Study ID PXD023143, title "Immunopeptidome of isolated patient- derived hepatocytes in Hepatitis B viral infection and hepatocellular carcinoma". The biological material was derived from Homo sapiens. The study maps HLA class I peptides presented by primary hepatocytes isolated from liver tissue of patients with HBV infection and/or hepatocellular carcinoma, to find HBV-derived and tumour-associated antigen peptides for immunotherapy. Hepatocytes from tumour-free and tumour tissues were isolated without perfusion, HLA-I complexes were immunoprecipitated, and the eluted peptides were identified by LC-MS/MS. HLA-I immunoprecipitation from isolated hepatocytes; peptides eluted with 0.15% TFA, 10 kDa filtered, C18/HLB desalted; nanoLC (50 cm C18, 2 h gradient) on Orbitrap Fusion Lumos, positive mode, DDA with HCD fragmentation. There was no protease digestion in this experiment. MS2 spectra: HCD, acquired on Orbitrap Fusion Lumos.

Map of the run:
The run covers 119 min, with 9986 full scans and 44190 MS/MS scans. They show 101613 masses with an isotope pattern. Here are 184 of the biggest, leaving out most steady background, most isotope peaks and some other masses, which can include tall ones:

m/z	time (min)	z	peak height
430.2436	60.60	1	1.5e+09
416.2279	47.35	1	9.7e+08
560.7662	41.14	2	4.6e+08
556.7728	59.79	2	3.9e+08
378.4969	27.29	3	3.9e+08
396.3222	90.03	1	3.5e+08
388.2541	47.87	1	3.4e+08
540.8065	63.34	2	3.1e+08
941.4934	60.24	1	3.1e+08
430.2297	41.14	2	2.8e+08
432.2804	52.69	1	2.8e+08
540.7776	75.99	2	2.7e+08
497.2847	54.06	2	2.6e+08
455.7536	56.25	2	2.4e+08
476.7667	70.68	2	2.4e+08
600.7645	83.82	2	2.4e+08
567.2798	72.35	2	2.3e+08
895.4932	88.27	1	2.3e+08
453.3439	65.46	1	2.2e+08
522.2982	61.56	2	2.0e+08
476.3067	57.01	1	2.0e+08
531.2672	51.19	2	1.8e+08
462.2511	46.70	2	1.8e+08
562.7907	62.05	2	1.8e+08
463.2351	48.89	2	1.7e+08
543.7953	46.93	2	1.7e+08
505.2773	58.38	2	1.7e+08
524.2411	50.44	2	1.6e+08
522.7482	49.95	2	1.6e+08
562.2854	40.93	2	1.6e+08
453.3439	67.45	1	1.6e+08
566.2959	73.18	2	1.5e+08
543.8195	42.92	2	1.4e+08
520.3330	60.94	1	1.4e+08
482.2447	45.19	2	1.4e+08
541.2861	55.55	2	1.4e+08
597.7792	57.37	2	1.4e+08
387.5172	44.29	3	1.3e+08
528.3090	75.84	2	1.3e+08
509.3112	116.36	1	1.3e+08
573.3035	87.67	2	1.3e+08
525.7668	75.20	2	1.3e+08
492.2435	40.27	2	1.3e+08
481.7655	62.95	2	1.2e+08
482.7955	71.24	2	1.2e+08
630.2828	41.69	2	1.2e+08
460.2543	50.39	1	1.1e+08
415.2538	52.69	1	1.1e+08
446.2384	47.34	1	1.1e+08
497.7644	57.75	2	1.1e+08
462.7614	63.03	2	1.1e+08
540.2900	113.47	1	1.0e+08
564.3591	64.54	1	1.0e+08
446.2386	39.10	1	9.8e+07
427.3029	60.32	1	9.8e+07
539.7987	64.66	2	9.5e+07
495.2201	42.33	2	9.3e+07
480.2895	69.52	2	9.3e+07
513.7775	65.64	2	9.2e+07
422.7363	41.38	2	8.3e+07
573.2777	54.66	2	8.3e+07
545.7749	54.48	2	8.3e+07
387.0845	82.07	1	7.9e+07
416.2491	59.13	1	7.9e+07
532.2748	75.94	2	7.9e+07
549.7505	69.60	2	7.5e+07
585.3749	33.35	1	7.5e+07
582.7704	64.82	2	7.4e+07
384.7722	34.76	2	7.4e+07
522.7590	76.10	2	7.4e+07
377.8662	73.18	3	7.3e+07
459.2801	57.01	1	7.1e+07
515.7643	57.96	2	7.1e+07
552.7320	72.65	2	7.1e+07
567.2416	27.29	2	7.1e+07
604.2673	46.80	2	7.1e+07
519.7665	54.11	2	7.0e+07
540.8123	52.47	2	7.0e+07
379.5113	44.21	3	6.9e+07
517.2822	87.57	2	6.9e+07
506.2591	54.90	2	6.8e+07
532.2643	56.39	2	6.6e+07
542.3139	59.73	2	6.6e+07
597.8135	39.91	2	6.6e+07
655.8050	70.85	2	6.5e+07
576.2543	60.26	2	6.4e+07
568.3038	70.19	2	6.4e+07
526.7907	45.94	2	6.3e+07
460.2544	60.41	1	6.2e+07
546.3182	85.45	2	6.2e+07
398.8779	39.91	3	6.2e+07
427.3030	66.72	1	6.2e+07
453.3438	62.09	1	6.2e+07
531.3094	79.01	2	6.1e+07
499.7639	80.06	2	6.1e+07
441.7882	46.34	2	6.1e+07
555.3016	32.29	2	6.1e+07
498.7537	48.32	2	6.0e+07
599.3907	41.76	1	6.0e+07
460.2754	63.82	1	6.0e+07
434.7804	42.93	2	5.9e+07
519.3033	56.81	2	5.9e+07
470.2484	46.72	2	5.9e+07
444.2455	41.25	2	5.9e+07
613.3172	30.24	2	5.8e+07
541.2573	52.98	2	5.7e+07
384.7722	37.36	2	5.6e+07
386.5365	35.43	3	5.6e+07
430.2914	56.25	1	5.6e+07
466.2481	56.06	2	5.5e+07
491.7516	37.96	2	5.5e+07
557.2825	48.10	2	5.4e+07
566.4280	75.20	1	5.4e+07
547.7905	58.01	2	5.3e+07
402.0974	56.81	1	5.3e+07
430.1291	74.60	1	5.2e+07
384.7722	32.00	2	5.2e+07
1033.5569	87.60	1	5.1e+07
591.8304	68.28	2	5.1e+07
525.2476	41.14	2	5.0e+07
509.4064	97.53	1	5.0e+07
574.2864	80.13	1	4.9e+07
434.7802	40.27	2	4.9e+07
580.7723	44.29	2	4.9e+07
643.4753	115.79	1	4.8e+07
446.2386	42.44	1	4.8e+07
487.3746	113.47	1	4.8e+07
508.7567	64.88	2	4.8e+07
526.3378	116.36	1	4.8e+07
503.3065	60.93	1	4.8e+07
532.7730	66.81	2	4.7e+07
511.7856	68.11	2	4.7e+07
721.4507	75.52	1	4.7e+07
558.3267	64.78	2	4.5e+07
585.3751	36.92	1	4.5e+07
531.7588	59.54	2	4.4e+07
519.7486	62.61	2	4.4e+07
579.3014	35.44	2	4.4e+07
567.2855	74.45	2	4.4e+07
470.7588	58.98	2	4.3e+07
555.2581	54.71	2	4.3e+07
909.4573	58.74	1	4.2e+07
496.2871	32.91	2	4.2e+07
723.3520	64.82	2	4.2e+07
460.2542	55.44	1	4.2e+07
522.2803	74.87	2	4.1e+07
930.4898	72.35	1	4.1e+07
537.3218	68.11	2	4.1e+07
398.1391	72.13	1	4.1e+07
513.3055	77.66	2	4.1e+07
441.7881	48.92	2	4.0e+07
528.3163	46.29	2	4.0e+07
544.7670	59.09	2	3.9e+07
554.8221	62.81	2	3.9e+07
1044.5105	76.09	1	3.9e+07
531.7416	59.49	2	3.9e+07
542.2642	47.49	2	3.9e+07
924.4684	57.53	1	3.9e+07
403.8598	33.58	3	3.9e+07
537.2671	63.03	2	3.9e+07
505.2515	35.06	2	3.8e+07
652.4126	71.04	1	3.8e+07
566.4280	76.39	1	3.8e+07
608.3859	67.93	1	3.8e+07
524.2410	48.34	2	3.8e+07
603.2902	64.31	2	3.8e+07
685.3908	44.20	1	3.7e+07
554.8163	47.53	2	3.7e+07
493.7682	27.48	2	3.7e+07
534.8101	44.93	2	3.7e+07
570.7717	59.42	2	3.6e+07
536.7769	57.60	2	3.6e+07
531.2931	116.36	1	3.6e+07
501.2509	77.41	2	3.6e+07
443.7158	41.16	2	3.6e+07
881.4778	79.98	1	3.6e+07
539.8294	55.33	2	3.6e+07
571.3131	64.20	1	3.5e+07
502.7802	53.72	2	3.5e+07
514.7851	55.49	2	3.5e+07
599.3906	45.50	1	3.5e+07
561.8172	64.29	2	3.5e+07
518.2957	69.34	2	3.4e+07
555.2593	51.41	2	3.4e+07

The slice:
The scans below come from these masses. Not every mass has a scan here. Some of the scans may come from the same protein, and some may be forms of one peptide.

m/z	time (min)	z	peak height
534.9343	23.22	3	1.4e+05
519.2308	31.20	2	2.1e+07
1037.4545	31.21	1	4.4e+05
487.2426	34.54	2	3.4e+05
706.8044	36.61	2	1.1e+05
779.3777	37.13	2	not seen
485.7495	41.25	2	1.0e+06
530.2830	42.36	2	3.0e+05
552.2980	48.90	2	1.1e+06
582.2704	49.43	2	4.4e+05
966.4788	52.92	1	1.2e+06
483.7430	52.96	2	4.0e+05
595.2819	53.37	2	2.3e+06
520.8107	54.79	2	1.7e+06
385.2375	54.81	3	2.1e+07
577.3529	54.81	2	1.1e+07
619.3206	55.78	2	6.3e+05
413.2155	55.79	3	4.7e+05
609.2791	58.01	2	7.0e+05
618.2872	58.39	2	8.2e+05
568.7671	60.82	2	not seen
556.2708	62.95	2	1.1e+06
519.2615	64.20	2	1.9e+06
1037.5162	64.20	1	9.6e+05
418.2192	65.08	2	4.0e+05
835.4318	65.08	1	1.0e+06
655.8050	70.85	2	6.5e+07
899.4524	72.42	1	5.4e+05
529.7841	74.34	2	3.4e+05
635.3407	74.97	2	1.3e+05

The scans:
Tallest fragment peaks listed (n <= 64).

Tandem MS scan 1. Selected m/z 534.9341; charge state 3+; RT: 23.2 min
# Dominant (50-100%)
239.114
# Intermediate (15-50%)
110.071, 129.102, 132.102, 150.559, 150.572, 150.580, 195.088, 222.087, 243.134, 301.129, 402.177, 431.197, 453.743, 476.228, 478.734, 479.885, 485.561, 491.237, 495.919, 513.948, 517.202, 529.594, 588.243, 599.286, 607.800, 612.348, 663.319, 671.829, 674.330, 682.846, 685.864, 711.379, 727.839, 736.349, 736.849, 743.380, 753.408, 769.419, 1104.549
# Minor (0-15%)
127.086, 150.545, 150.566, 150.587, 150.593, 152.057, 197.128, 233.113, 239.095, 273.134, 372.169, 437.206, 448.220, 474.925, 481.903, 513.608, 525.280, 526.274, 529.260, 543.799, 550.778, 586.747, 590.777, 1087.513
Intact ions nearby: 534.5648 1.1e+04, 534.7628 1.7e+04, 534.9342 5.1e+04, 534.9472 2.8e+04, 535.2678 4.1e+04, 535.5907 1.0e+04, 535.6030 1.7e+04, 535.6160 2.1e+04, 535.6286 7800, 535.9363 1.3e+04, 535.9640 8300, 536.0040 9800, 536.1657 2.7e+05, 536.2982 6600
ID: THYDAKKQQNQEL - 99%
Assignments: immonium H = 110.07 | y1 = 132.10 | b2 = 239.11 | y2-H2O = 243.13 | b3 = 402.18 | b4 = 517.20 | prec-NH3+++ = 529.26 | prec-NH3+++ M+1 = 529.59 | y9++ = 543.80 | b9++ = 550.78 | b5 = 588.24 | b10-NH3++ = 599.29 | b10++ = 607.80 | b11-NH3++ = 663.32 | b11++ = 671.83 | y11-NH3++ = 674.33 | y11++ = 682.85 | b12-NH3++ = 727.84 | b12++ = 736.35 | b12++ M+1 = 736.85

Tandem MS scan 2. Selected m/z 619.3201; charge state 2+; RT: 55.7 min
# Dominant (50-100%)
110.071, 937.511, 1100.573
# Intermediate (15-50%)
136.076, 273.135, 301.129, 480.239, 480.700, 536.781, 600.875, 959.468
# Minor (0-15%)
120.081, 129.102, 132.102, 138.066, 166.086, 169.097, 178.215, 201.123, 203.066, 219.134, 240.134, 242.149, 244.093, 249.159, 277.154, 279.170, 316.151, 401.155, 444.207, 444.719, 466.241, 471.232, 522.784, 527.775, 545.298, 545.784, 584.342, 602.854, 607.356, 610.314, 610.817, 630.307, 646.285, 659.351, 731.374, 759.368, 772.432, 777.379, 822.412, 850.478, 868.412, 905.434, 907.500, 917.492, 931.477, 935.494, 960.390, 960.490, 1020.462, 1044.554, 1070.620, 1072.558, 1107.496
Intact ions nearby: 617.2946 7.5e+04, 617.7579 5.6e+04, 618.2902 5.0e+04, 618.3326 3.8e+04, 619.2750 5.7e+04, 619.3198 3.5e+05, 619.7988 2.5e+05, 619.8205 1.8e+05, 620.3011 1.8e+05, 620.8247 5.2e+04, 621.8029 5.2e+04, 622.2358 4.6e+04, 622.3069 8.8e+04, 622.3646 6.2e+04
ID: HYSSRLGSAIF - 99%
Assignments: immonium H = 110.07 | immonium F = 120.08 | immonium Y = 136.08 | y1 = 166.09 | a2 = 273.14 | y2 = 279.17 | b2 = 301.13 | b5++ = 316.15 | b8++ = 444.72 | b9-H2O++ = 471.23 | b9++ = 480.24 | b10-H2O++ = 527.78 | b10++ = 536.78 | prec-H2O++ = 610.31 | prec-H2O++ M+1 = 610.82 | y8 = 850.48 | a9 = 931.48 | y9 = 937.51 | b9 = 959.47 | a10 = 1044.55 | b10 = 1072.56 | y10 = 1100.57

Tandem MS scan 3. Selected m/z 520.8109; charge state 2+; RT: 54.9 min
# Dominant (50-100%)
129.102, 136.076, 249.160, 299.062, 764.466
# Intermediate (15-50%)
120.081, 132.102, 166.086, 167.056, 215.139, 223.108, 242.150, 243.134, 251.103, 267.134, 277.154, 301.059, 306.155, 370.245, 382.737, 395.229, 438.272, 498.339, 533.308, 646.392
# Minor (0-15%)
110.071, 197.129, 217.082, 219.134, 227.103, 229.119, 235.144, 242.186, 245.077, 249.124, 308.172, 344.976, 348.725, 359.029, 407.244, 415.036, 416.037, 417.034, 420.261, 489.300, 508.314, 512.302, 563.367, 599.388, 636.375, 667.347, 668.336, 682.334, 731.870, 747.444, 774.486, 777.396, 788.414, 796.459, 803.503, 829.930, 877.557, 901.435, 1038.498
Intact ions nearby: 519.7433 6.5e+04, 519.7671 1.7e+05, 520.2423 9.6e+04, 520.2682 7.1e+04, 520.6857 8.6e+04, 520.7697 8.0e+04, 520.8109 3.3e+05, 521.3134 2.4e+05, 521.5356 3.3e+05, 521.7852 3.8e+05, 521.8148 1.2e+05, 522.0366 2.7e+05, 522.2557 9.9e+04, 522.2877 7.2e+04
ID: YIKQIKTF - 99%
Assignments: immonium F = 120.08 | immonium Y = 136.08 | y1 = 166.09 | internal QI = 242.15 | internal IK = 242.19 | y2-H2O = 249.12 | a2 = 249.16 | y2 = 267.13 | b2 = 277.15 | internal IKQ = 370.25 | y6++ = 382.74 | y3 = 395.23 | b7++ = 438.27 | internal KQIK = 498.34 | y4 = 508.31 | prec-NH3++ = 512.30 | b4 = 533.31 | y5 = 636.38 | b5 = 646.39 | y6-NH3 = 747.44 | y6 = 764.47 | b6 = 774.49 | y7 = 877.56

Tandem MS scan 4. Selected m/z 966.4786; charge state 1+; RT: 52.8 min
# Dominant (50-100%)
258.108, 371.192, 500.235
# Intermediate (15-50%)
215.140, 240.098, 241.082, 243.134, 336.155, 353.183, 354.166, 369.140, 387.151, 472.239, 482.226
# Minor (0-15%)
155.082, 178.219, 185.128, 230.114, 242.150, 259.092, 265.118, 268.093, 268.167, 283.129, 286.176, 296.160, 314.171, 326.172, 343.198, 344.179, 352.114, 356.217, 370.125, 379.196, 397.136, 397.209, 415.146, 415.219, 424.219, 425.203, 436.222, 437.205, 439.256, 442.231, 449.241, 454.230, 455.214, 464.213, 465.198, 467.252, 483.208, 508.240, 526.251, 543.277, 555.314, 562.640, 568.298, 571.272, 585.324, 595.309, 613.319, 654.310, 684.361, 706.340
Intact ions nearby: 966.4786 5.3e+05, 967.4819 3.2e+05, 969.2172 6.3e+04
ID: LEQEIATY - 99%
Assignments: a2 = 215.14 | b2 = 243.13 | y2-H2O = 265.12 | internal IAT-H2O = 268.17 | y2 = 283.13 | internal IAT = 286.18 | internal EIA-H2O = 296.16 | internal EIA = 314.17 | y3-H2O = 336.16 | a3 = 343.20 | y3 = 354.17 | internal EQE-H2O = 369.14 | b3 = 371.19 | internal EQE = 387.15 | internal EIAT = 415.22 | internal QEIA = 442.23 | y4-H2O = 449.24 | y4 = 467.25 | a4 = 472.24 | b4-H2O = 482.23 | b4-NH3 = 483.21 | b4 = 500.24 | a5 = 585.32 | b5-H2O = 595.31 | b5 = 613.32 | b6 = 684.36 | y6-H2O = 706.34

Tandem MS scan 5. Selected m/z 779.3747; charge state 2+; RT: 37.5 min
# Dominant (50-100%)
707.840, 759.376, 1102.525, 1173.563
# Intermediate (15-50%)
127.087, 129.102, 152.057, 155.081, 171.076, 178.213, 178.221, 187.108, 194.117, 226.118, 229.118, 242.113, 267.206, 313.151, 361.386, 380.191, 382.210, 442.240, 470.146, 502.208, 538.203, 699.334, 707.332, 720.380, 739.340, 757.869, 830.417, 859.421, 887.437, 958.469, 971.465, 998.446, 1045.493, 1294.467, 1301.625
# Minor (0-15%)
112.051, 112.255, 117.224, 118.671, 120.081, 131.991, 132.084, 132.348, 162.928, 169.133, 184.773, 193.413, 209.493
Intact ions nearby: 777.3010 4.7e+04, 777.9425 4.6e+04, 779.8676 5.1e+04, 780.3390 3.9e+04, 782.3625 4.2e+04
ID: unknown

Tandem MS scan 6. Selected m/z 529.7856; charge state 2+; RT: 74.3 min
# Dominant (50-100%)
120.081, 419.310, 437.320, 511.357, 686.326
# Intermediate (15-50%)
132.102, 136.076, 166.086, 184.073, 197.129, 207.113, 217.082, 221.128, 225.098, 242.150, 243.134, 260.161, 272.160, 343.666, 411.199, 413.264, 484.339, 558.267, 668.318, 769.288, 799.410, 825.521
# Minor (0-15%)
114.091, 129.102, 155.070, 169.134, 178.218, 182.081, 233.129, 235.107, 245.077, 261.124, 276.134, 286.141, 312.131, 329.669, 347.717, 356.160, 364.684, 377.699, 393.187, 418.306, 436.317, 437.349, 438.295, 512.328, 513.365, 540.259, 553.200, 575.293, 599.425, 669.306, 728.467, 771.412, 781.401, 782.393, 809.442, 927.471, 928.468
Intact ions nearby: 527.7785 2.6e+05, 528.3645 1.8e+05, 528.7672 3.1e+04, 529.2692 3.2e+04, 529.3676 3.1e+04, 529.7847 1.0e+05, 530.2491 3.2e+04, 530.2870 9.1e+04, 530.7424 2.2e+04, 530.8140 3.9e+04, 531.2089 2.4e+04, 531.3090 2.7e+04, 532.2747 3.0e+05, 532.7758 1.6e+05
ID: SHSVFQLQI - 99%
Assignments: y1-H2O = 114.09 | immonium F = 120.08 | y1 = 132.10 | b2 = 225.10 | y2-H2O = 242.15 | y2-NH3 = 243.13 | y2 = 260.16 | b3 = 312.13 | b6++ = 343.67 | b4-H2O = 393.19 | b4 = 411.20 | b5-H2O = 540.26 | b5 = 558.27 | b6-H2O = 668.32 | b6-NH3 = 669.31 | b6 = 686.33 | a7 = 771.41 | b7-H2O = 781.40 | b7 = 799.41 | b8 = 927.47 | b8 M+1 = 928.47

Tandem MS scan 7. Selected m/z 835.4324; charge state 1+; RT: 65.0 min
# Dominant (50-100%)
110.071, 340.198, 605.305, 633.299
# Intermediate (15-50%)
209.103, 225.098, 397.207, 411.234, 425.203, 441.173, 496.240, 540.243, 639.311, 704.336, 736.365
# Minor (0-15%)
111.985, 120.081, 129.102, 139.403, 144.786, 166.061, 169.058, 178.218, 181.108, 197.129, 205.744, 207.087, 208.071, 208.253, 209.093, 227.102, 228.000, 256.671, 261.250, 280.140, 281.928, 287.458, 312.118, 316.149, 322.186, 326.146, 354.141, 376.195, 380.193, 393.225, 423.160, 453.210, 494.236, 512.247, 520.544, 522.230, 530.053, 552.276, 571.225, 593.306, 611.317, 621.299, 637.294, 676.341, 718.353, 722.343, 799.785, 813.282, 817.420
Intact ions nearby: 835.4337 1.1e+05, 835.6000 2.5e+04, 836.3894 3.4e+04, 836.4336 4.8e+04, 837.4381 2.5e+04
ID: (-17.03)-QEALAHAL - 99%
Assignments: immonium H = 110.07 | internal AHA = 280.14 | b3 = 312.12 | y3-H2O = 322.19 | y3 = 340.20 | y4-H2O = 393.23 | a4 = 397.21 | y4 = 411.23 | b4 = 425.20 | b5 = 496.24 | a6 = 605.31 | b6 = 633.30 | a7 = 676.34 | b7 = 704.34 | prec-H2O = 817.42

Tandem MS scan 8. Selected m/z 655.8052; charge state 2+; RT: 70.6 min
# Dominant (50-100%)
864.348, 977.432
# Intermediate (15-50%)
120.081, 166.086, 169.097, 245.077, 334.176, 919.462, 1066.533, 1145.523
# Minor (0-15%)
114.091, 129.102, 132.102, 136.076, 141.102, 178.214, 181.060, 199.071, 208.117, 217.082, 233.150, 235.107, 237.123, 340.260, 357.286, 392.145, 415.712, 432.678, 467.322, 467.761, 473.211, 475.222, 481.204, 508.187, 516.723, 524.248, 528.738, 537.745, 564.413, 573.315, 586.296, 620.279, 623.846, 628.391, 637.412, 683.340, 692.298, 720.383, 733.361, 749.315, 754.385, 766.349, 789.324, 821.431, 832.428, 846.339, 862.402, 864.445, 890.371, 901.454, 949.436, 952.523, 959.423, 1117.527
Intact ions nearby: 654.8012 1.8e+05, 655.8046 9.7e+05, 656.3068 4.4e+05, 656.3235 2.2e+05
ID: DEFSGRGDLPAF - 99%
Assignments: immonium F = 120.08 | internal PA-CO = 141.10 | y1 = 166.09 | internal PA = 169.10 | a2 = 217.08 | internal FS = 235.11 | y2 = 237.12 | b2 = 245.08 | y3 = 334.18 | b3 = 392.15 | b8++ = 432.68 | b10-H2O++ = 528.74 | b10++ = 537.75 | b6 = 692.30 | b7 = 749.32 | y8 = 832.43 | b8-H2O = 846.34 | b8 = 864.35 | y9-H2O = 901.45 | y9 = 919.46 | a9 = 949.44 | b9-H2O = 959.42 | b9 = 977.43 | y10 = 1066.53 | a11 = 1117.53 | b11 = 1145.52

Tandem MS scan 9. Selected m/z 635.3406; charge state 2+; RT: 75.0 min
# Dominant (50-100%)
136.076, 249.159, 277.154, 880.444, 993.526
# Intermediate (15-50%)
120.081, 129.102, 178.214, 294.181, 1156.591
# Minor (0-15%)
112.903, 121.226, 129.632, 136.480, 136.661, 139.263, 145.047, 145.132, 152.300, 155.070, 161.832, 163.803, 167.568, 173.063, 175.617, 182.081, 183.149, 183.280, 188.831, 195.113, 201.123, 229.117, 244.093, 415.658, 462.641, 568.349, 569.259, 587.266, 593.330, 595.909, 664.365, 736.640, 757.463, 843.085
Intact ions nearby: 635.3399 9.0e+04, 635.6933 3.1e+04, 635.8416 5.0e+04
ID: LYISEAEGLKF - 99%
Assignments: immonium F = 120.08 | immonium Y = 136.08 | internal IS = 201.12 | a2 = 249.16 | b2 = 277.15 | y2 = 294.18 | y5 = 593.33 | y6 = 664.37 | y8 = 880.44 | y9 = 993.53 | y10 = 1156.59

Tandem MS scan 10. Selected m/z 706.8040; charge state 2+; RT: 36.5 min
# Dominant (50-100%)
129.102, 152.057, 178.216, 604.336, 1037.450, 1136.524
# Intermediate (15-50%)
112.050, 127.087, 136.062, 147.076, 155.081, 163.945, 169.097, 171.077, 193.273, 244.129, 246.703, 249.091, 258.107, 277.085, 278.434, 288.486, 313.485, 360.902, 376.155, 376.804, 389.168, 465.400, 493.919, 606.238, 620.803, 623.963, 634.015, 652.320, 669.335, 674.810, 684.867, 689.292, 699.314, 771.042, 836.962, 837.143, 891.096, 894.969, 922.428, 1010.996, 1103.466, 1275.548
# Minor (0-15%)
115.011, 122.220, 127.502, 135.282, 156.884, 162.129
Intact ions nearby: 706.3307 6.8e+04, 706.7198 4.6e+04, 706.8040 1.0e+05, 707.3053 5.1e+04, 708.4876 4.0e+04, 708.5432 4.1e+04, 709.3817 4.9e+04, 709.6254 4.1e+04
ID: M(+15.99)EVDERPTEQY - 75%; or another sequence or form - 25%
Assignments: a2 = 249.09 | b2 = 277.09 | b3 = 376.16 | prec-CH4SO++ = 674.81 | y7 = 922.43 | y8 = 1037.45 | b9 = 1103.47 | y9 = 1136.52

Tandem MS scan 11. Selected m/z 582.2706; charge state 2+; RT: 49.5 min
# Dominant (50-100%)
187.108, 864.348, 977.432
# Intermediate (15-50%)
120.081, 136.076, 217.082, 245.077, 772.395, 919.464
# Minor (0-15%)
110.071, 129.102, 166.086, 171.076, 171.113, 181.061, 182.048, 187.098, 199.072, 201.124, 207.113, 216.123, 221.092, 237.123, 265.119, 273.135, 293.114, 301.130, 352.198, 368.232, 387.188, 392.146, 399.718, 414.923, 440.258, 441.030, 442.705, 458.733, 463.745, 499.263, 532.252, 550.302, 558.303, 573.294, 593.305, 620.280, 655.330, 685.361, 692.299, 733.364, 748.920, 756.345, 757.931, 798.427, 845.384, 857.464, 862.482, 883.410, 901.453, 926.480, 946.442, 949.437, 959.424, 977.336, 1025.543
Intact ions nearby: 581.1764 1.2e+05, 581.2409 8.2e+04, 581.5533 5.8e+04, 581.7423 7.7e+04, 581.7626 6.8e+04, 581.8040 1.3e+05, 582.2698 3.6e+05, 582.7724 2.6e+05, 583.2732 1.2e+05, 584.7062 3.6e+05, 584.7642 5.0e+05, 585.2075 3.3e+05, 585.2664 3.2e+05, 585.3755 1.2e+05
Relative to scan 8, this peptide measures about 147.07 Da lighter. The peaks in common include that scan's b2, b3, b6, b8 and b9. Shifted by that mass: scan 8's y3 to 187.11 (y2 here), y8 to 685.36 (y7 here), y9 to 772.40 (y8 here), y10 to 919.46 (y9 here).
ID: DEFSGRGDLPA - 99%
Assignments: immonium F = 120.08 | y2 = 187.11 | a2 = 217.08 | b2 = 245.08 | b3 = 392.15 | y7 = 685.36 | b6 = 692.30 | y8 = 772.40 | b8 = 864.35 | y9-H2O = 901.45 | y9 = 919.46 | a9 = 949.44 | b9-H2O = 959.42 | b9 = 977.43
Probably co-isolated: HYLREVQAF (2+), giving y1 = 166.09 | y2 = 237.12 | b2 = 301.13 | b6 = 798.43 | y7 = 862.48 | b7 = 926.48 | y8 = 1025.54

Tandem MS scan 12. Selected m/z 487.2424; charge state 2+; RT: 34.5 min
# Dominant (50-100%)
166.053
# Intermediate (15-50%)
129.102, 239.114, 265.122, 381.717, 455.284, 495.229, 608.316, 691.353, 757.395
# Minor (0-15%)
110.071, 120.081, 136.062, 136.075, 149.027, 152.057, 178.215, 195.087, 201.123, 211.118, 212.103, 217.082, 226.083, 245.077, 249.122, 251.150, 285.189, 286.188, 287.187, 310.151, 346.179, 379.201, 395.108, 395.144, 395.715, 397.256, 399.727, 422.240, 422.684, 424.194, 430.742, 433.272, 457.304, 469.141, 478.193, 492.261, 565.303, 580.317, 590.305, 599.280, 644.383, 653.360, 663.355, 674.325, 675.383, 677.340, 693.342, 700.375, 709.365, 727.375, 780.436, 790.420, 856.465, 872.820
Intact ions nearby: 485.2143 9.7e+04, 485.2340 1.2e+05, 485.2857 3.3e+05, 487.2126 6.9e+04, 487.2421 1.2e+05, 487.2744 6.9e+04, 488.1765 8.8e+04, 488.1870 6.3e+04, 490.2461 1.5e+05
ID: THANALTVM(+15.99) - 99%
Assignments: immonium H = 110.07 | y1 = 166.05 | y2-CH4SO = 201.12 | a2 = 211.12 | b2 = 239.11 | y2 = 265.12 | b3 = 310.15 | b7-H2O++ = 346.18 | b8-H2O++ = 395.72 | b4 = 424.19 | b5 = 495.23 | a6 = 580.32 | b6-H2O = 590.31 | b6 = 608.32 | b7-H2O = 691.35 | b7 = 709.37 | b8-H2O = 790.42

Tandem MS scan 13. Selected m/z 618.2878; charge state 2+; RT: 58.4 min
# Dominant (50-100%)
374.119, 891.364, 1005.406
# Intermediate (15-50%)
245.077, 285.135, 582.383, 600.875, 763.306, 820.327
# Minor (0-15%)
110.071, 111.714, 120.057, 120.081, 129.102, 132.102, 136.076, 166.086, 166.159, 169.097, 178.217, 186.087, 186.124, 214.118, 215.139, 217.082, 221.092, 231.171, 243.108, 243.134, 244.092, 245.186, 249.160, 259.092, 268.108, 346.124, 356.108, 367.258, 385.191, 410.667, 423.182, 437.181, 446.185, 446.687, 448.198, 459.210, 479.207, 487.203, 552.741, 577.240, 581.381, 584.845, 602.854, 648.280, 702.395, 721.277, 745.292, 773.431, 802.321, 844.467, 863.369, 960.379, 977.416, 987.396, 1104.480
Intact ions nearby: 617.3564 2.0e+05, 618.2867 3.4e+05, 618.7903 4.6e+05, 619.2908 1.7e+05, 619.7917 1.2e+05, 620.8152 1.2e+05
ID: FHYEADGANVL - 99%
Assignments: immonium H = 110.07 | immonium F = 120.08 | y1 = 132.10 | immonium Y = 136.08 | internal AN = 186.09 | internal NV-CO = 186.12 | internal NV = 214.12 | y2 = 231.17 | internal GAN = 243.11 | internal ADG = 244.09 | b2 = 285.14 | b7++ = 410.67 | b8-H2O++ = 437.18 | b8++ = 446.19 | b8++ M+1 = 446.69 | b3 = 448.20 | b10++ = 552.74 | b4 = 577.24 | b5 = 648.28 | b6-H2O = 745.29 | b6 = 763.31 | b7-H2O = 802.32 | b7 = 820.33 | a8 = 863.37 | b8 = 891.36 | a9 = 977.42 | b9-H2O = 987.40 | b9 = 1005.41 | b10 = 1104.48

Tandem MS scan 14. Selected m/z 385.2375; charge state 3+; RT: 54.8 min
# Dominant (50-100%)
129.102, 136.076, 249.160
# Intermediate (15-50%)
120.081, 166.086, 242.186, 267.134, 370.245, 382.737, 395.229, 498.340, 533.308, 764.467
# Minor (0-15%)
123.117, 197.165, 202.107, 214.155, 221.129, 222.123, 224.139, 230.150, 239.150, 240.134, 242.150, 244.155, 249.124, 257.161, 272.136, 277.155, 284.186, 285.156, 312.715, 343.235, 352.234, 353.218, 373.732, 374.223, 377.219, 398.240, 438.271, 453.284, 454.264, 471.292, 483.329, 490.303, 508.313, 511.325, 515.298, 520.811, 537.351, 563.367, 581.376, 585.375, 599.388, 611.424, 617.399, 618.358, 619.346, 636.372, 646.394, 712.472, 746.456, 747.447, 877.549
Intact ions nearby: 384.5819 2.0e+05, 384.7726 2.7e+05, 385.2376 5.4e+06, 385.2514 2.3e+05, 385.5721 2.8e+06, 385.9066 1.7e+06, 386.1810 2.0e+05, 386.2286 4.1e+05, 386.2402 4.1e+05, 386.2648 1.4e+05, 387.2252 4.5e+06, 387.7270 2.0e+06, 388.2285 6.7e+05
Relative to scan 3, this peptide measures about 113.08 Da heavier. The peaks in common include that scan's y1, y2, y3, y4, y5, y6, y6++ and y7. Moved by the same mass: scan 3's b4 to 646.39 (b5 here).
ID: IYIKQIKTF - 99%
Assignments: immonium F = 120.08 | immonium Y = 136.08 | y1 = 166.09 | internal QI-CO = 214.16 | internal KT = 230.15 | internal QI = 242.15 | internal IK = 242.19 | y2-H2O = 249.12 | a2 = 249.16 | internal KQ = 257.16 | y2 = 267.13 | b2 = 277.16 | internal IKT = 343.24 | internal IKQ = 370.25 | y6-H2O++ = 373.73 | y6-NH3++ = 374.22 | y3-H2O = 377.22 | y6++ = 382.74 | y3 = 395.23 | internal QIKT = 471.29 | internal IKQI = 483.33 | y4-H2O = 490.30 | internal KQIK = 498.34 | y4 = 508.31 | y8++ = 520.81 | internal YIKQ = 533.31 | y5-H2O = 618.36 | y5-NH3 = 619.35 | y5 = 636.37 | b5 = 646.39 | y6-H2O = 746.46 | y6-NH3 = 747.45 | y6 = 764.47 | y7 = 877.55

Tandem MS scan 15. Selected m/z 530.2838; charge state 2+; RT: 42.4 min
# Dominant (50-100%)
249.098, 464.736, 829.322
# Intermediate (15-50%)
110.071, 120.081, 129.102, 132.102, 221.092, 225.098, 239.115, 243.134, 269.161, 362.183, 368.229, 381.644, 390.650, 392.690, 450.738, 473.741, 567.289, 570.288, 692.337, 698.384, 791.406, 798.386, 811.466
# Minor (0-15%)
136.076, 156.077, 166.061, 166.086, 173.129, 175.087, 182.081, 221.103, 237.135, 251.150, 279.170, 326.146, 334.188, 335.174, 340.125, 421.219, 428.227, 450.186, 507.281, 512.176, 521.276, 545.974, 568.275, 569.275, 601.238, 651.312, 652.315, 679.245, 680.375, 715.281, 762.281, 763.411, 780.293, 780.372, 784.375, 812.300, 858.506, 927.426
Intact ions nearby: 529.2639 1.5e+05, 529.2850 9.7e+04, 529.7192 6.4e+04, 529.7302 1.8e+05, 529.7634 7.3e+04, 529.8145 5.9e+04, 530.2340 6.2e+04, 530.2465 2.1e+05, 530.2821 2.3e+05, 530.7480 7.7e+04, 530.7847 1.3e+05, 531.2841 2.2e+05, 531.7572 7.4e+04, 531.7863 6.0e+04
ID: (-17.03)-QHIKSDVHL - 99%
Assignments: immonium H = 110.07 | y1 = 132.10 | a2 = 221.10 | internal VH = 237.14 | b2 = 249.10 | y2-H2O = 251.15 | y2 = 269.16 | a3 = 334.19 | b3 = 362.18 | y3 = 368.23 | b8++ = 464.74 | prec-H2O++ = 521.28 | y5 = 570.29 | y6-H2O = 680.38 | b6 = 692.34 | y6 = 698.38 | a7 = 763.41 | b7 = 791.41 | y7 = 811.47

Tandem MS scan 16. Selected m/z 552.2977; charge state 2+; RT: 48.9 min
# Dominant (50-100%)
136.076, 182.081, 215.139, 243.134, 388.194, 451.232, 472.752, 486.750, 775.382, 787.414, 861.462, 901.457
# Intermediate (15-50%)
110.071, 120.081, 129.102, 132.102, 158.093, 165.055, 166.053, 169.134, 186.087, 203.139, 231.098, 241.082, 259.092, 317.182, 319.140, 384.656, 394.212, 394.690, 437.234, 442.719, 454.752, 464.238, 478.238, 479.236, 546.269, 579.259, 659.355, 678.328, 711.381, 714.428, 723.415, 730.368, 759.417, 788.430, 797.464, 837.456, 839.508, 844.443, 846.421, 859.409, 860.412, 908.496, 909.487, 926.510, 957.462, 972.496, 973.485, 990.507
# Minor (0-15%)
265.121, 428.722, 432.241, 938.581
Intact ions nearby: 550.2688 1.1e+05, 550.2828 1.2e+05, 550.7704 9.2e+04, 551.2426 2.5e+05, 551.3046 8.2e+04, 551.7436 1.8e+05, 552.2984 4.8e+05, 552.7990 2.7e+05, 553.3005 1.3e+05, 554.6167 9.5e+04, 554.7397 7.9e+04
ID: LEM(+15.99)RLQNAL - 99%
Assignments: y1 = 132.10 | internal NA-CO = 158.09 | internal NA = 186.09 | y2 = 203.14 | a2 = 215.14 | b2 = 243.13 | y3 = 317.18 | b6++ = 394.21 | b7-NH3++ = 442.72 | b7++ = 451.23 | b8-NH3++ = 478.24 | b8++ = 486.75 | b4 = 546.27 | b5 = 659.36 | y6 = 714.43 | b6-CH4SO = 723.42 | a6 = 759.42 | b6 = 787.41 | y7-CH4SO = 797.46 | b7-CH4SO = 837.46 | y7-NH3 = 844.44 | y7 = 861.46 | b7 = 901.46 | b8-CH4SO = 908.50 | y8-CH4SO = 926.51 | b8 = 972.50 | y8-NH3 = 973.49 | y8 = 990.51

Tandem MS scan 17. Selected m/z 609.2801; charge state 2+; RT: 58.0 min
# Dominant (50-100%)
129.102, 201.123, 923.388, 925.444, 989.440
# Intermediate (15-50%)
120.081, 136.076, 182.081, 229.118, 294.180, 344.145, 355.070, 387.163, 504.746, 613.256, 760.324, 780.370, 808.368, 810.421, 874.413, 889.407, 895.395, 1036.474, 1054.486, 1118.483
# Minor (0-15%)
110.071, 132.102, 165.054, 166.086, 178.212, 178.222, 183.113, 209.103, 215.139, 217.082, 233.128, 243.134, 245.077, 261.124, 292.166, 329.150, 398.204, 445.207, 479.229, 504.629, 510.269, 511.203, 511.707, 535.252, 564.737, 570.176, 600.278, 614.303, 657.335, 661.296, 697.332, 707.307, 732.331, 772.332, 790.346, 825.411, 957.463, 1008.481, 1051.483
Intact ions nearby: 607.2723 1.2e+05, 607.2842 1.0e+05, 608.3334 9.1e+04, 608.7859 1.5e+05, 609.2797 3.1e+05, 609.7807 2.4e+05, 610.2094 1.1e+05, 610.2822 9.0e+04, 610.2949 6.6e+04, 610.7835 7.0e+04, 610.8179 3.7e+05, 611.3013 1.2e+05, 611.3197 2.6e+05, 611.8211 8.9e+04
ID: VEDLM(+15.99)REFY - 99%
Assignments: immonium F = 120.08 | immonium Y = 136.08 | y1 = 182.08 | a2 = 201.12 | b2 = 229.12 | y2 = 329.15 | b3 = 344.15 | b7++ = 445.21 | prec-H2O++ = 600.28 | y5-CH4SO = 697.33 | b7-CH4SO = 825.41 | y6 = 874.41 | b7 = 889.41 | y7-CH4SO = 925.44 | y7 = 989.44 | a8 = 1008.48 | b8 = 1036.47 | y8-CH4SO = 1054.49 | y8 = 1118.48

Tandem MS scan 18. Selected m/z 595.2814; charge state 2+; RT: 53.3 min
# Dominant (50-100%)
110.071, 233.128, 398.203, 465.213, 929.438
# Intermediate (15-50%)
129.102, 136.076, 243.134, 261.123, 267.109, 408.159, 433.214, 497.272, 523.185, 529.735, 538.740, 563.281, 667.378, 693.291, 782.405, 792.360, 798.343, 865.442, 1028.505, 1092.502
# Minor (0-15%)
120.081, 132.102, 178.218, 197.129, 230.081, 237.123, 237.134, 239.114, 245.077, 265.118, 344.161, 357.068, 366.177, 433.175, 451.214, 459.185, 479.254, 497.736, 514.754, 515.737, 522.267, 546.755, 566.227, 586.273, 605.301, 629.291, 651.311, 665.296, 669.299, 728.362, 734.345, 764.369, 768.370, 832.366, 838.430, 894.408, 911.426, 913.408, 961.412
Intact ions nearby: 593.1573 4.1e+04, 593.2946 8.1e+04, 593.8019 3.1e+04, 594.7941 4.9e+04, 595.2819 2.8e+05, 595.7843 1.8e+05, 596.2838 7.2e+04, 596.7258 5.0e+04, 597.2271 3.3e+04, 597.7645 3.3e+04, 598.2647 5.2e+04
ID: PYM(+15.99)DAVVHEI - 99%
Assignments: immonium H = 110.07 | y1 = 132.10 | immonium Y = 136.08 | a2 = 233.13 | internal VH = 237.13 | internal HE-CO = 239.11 | y2-H2O = 243.13 | b2 = 261.12 | internal HE = 267.11 | b3-CH4SO = 344.16 | internal VHE = 366.18 | y3 = 398.20 | b3 = 408.16 | internal M(+15.99)DAV = 433.18 | b4-CH4SO = 459.19 | b8++ = 465.21 | y4 = 497.27 | y9-CH4SO++ = 514.75 | b4 = 523.19 | b9++ = 529.74 | y9++ = 546.76 | prec-CH4SO++ = 563.28 | prec-H2O++ = 586.27 | b6-CH4SO = 629.29 | a6 = 665.30 | y6 = 667.38 | b6 = 693.29 | b7-CH4SO = 728.36 | a7 = 764.37 | y7 = 782.41 | b7 = 792.36 | y8-CH4SO = 865.44 | y8 = 929.44 | y9-CH4SO = 1028.51 | y9 = 1092.50

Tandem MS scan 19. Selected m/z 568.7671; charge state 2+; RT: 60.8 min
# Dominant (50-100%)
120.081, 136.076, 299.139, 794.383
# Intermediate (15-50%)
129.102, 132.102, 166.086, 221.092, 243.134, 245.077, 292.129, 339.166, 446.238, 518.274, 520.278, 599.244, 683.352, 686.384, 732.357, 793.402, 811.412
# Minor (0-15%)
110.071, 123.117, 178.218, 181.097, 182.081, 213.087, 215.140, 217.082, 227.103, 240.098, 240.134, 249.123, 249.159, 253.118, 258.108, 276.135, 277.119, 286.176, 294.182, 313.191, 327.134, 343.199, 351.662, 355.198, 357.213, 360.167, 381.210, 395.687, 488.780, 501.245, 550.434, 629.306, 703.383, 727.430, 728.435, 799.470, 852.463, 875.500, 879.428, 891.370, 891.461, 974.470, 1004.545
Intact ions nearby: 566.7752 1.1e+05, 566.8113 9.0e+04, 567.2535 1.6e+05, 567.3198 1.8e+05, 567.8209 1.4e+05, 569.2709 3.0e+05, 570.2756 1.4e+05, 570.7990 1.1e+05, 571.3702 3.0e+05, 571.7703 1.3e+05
ID: QEFPDPEKF - 98%
Assignments: immonium F = 120.08 | y1 = 166.09 | b2-H2O = 240.10 | b2 = 258.11 | y2 = 294.18 | y4 = 520.28 | b5-H2O = 599.24 | y6 = 732.36 | y7 = 879.43

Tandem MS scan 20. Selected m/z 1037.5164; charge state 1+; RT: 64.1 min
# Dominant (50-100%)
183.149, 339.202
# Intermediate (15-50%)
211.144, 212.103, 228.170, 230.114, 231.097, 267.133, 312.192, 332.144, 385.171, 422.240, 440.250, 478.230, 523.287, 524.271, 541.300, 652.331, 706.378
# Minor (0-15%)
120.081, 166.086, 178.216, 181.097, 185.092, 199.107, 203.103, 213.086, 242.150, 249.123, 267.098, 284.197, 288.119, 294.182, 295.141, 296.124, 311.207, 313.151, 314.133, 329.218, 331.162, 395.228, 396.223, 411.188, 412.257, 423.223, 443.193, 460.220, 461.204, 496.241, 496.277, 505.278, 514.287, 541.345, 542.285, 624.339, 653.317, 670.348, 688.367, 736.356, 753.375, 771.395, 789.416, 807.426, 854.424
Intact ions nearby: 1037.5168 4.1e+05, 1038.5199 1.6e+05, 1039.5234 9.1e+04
ID: TETPIQTTF - 99%
Assignments: immonium F = 120.08 | y1 = 166.09 | a2 = 203.10 | b2 = 231.10 | y2-H2O = 249.12 | y2 = 267.13 | internal TPI-H2O = 294.18 | internal TPI = 312.19 | internal QTT-H2O = 313.15 | internal QTT = 331.16 | b3 = 332.14 | internal PIQ = 339.20 | b4-H2O = 411.19 | internal TPIQ = 440.25 | y4-H2O = 478.23 | y4 = 496.24 | a5 = 514.29 | b5-H2O = 524.27 | internal PIQTT = 541.30 | b5 = 542.29 | b6-H2O = 652.33 | b6-NH3 = 653.32 | b6 = 670.35 | y6-H2O = 688.37 | y6 = 706.38 | b7-H2O = 753.38 | b7 = 771.40 | y7-H2O = 789.42 | y7 = 807.43 | b8-H2O = 854.42

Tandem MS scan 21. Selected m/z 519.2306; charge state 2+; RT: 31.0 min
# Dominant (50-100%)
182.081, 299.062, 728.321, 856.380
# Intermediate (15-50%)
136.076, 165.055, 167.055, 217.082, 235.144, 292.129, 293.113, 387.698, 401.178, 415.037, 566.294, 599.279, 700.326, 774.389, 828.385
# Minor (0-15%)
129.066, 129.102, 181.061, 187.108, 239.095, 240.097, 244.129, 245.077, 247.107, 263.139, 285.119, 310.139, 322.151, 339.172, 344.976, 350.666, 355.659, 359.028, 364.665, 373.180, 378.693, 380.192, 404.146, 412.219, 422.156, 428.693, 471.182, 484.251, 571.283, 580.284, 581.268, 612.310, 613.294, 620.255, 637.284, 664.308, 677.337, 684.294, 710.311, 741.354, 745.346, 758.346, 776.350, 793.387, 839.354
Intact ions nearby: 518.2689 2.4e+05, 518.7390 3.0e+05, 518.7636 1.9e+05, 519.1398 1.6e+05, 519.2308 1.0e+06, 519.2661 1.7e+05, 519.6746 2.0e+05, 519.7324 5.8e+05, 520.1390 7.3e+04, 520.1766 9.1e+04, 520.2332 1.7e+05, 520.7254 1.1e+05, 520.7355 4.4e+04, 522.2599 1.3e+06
ID: DERPTEQY - 99%
Assignments: immonium Y = 136.08 | y1 = 182.08 | a2 = 217.08 | b2 = 245.08 | y2-H2O = 292.13 | y2-NH3 = 293.11 | y2 = 310.14 | b6-H2O++ = 355.66 | b6++ = 364.67 | a3 = 373.18 | b3 = 401.18 | y3-NH3 = 422.16 | b7++ = 428.69 | internal ERPT = 484.25 | a5 = 571.28 | b5-H2O = 581.27 | b5 = 599.28 | y5-NH3 = 620.26 | y5 = 637.28 | a6 = 700.33 | b6-H2O = 710.31 | b6 = 728.32 | y6 = 793.39 | a7 = 828.39 | b7-NH3 = 839.35 | b7 = 856.38

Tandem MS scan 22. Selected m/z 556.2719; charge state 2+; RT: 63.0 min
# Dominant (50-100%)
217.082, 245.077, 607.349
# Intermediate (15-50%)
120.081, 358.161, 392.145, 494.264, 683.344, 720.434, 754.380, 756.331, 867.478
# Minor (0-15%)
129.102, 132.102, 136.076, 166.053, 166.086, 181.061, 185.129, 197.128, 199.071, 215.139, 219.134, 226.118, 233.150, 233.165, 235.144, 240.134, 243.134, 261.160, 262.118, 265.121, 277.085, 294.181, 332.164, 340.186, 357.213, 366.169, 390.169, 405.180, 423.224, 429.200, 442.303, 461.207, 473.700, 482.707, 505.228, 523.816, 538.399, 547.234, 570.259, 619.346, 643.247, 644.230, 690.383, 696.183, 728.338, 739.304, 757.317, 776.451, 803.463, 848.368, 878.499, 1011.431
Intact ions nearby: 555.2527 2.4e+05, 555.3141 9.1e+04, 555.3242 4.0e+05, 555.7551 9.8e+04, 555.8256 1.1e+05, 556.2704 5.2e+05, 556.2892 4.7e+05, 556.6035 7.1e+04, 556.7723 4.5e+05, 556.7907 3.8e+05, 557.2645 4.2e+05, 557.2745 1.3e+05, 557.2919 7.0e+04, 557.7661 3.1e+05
ID: DELALM(+15.99)EKF - 99%
Assignments: immonium F = 120.08 | y1 = 166.09 | internal LA = 185.13 | internal EL-CO = 215.14 | a2 = 217.08 | internal EL = 243.13 | b2 = 245.08 | internal M(+15.99)E = 277.09 | y2 = 294.18 | internal ALM(+15.99) = 332.16 | b3 = 358.16 | internal LM(+15.99)E = 390.17 | internal M(+15.99)EK = 405.18 | y3 = 423.22 | b4 = 429.20 | internal ALM(+15.99)E = 461.21 | y4 = 570.26 | y5-CH4SO = 619.35 | y5 = 683.34 | y6-CH4SO = 690.38 | y6 = 754.38 | y7-CH4SO = 803.46

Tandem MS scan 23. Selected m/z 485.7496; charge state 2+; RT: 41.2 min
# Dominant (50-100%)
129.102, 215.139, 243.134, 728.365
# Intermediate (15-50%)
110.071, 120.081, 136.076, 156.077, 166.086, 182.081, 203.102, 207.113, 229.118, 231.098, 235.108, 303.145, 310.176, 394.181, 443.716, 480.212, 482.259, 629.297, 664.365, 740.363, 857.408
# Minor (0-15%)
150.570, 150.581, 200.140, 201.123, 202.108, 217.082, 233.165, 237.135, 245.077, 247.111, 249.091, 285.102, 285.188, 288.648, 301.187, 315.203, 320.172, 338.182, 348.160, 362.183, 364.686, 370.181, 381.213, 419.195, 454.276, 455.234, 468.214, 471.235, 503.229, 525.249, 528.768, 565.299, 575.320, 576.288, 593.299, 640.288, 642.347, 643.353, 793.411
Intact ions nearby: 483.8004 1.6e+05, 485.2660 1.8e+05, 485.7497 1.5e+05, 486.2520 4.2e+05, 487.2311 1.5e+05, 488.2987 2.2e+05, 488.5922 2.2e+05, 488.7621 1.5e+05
ID: LEVM(+15.99)TAKY - 99%
Assignments: immonium Y = 136.08 | y1 = 182.08 | a2 = 215.14 | b2 = 243.13 | internal TAK = 301.19 | y2 = 310.18 | internal VM(+15.99)T = 348.16 | y6++ = 364.69 | y3 = 381.21 | internal VM(+15.99)TA = 419.20 | y4 = 482.26 | y5-CH4SO = 565.30 | y5 = 629.30 | y6-CH4SO = 664.37 | y6 = 728.37 | y7-CH4SO = 793.41 | y7 = 857.41

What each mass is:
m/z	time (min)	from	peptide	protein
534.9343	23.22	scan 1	THYDAKKQQNQEL	NUMA1
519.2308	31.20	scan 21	DERPTEQY	PSMC3
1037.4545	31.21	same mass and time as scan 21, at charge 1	DERPTEQY	PSMC3
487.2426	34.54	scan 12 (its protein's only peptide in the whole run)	THANALTVM(+15.99)	SLC4A1 (or a close relative) (rests on one peptide)
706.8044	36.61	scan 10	M(+15.99)EVDERPTEQY (uncertain)	PSMC3, if the peptide is right
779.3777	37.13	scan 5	unlabelled	-
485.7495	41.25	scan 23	LEVM(+15.99)TAKY	NUMA1
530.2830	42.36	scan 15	(-17.03)-QHIKSDVHL	HLTF
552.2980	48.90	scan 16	LEM(+15.99)RLQNAL	NUMA1
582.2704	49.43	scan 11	DEFSGRGDLPA	CYP2E1
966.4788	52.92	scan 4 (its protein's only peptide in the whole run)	LEQEIATY	KRT14 (or a close relative), a contaminant (rests on one peptide)
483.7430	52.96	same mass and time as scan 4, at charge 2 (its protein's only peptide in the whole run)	LEQEIATY	KRT14 (or a close relative), a contaminant (rests on one peptide)
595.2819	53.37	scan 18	PYM(+15.99)DAVVHEI	CYP2E1
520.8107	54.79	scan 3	YIKQIKTF	RBL2
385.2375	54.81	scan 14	IYIKQIKTF	RBL2
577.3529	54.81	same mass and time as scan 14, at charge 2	IYIKQIKTF	RBL2
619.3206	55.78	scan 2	HYSSRLGSAIF	SORL1
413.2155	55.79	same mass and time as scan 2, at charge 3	HYSSRLGSAIF	SORL1
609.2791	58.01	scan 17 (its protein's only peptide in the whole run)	VEDLM(+15.99)REFY	EDEM2 (rests on one peptide)
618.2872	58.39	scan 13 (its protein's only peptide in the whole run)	FHYEADGANVL	ITGB4 (rests on one peptide)
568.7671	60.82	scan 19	QEFPDPEKF	CYP2E1
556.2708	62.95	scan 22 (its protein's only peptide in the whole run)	DELALM(+15.99)EKF	TNFAIP8 (rests on one peptide)
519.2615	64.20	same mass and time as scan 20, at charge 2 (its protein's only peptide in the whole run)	TETPIQTTF	LIPC (rests on one peptide)
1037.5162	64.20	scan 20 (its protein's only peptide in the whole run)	TETPIQTTF	LIPC (rests on one peptide)
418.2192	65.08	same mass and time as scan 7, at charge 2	(-17.03)-QEALAHAL	NUMA1
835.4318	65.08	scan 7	(-17.03)-QEALAHAL	NUMA1
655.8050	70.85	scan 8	DEFSGRGDLPAF	CYP2E1
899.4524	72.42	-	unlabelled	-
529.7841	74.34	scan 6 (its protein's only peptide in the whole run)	SHSVFQLQI	KIFC1 (rests on one peptide)
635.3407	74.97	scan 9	LYISEAEGLKF	SORL1

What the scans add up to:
- Scans 1, 7, 16 and 23: 4 peptides of Nuclear mitotic apparatus protein 1 (NUMA1, Q14980). These scans cover residues 1030-1038, 1049-1056, 1505-1512 and 1619-1631 of its 2115 residues.
- Scans 2 and 9: 2 peptides of Sortilin-related receptor (SORL1, Q92673). These scans cover residues 372-382 and 2176-2186 of its 2214 residues.
- Scans 3 and 14: 2 peptides of Retinoblastoma-like protein 2 (RBL2, Q08999). These scans cover residues 1012-1020 of its 1139 residues.
- Scans 8, 11, 18 and 19: 4 peptides of Cytochrome P450 2E1 (CYP2E1, P05181). These scans cover residues 95-106, 348-357 and 401-409 of its 493 residues.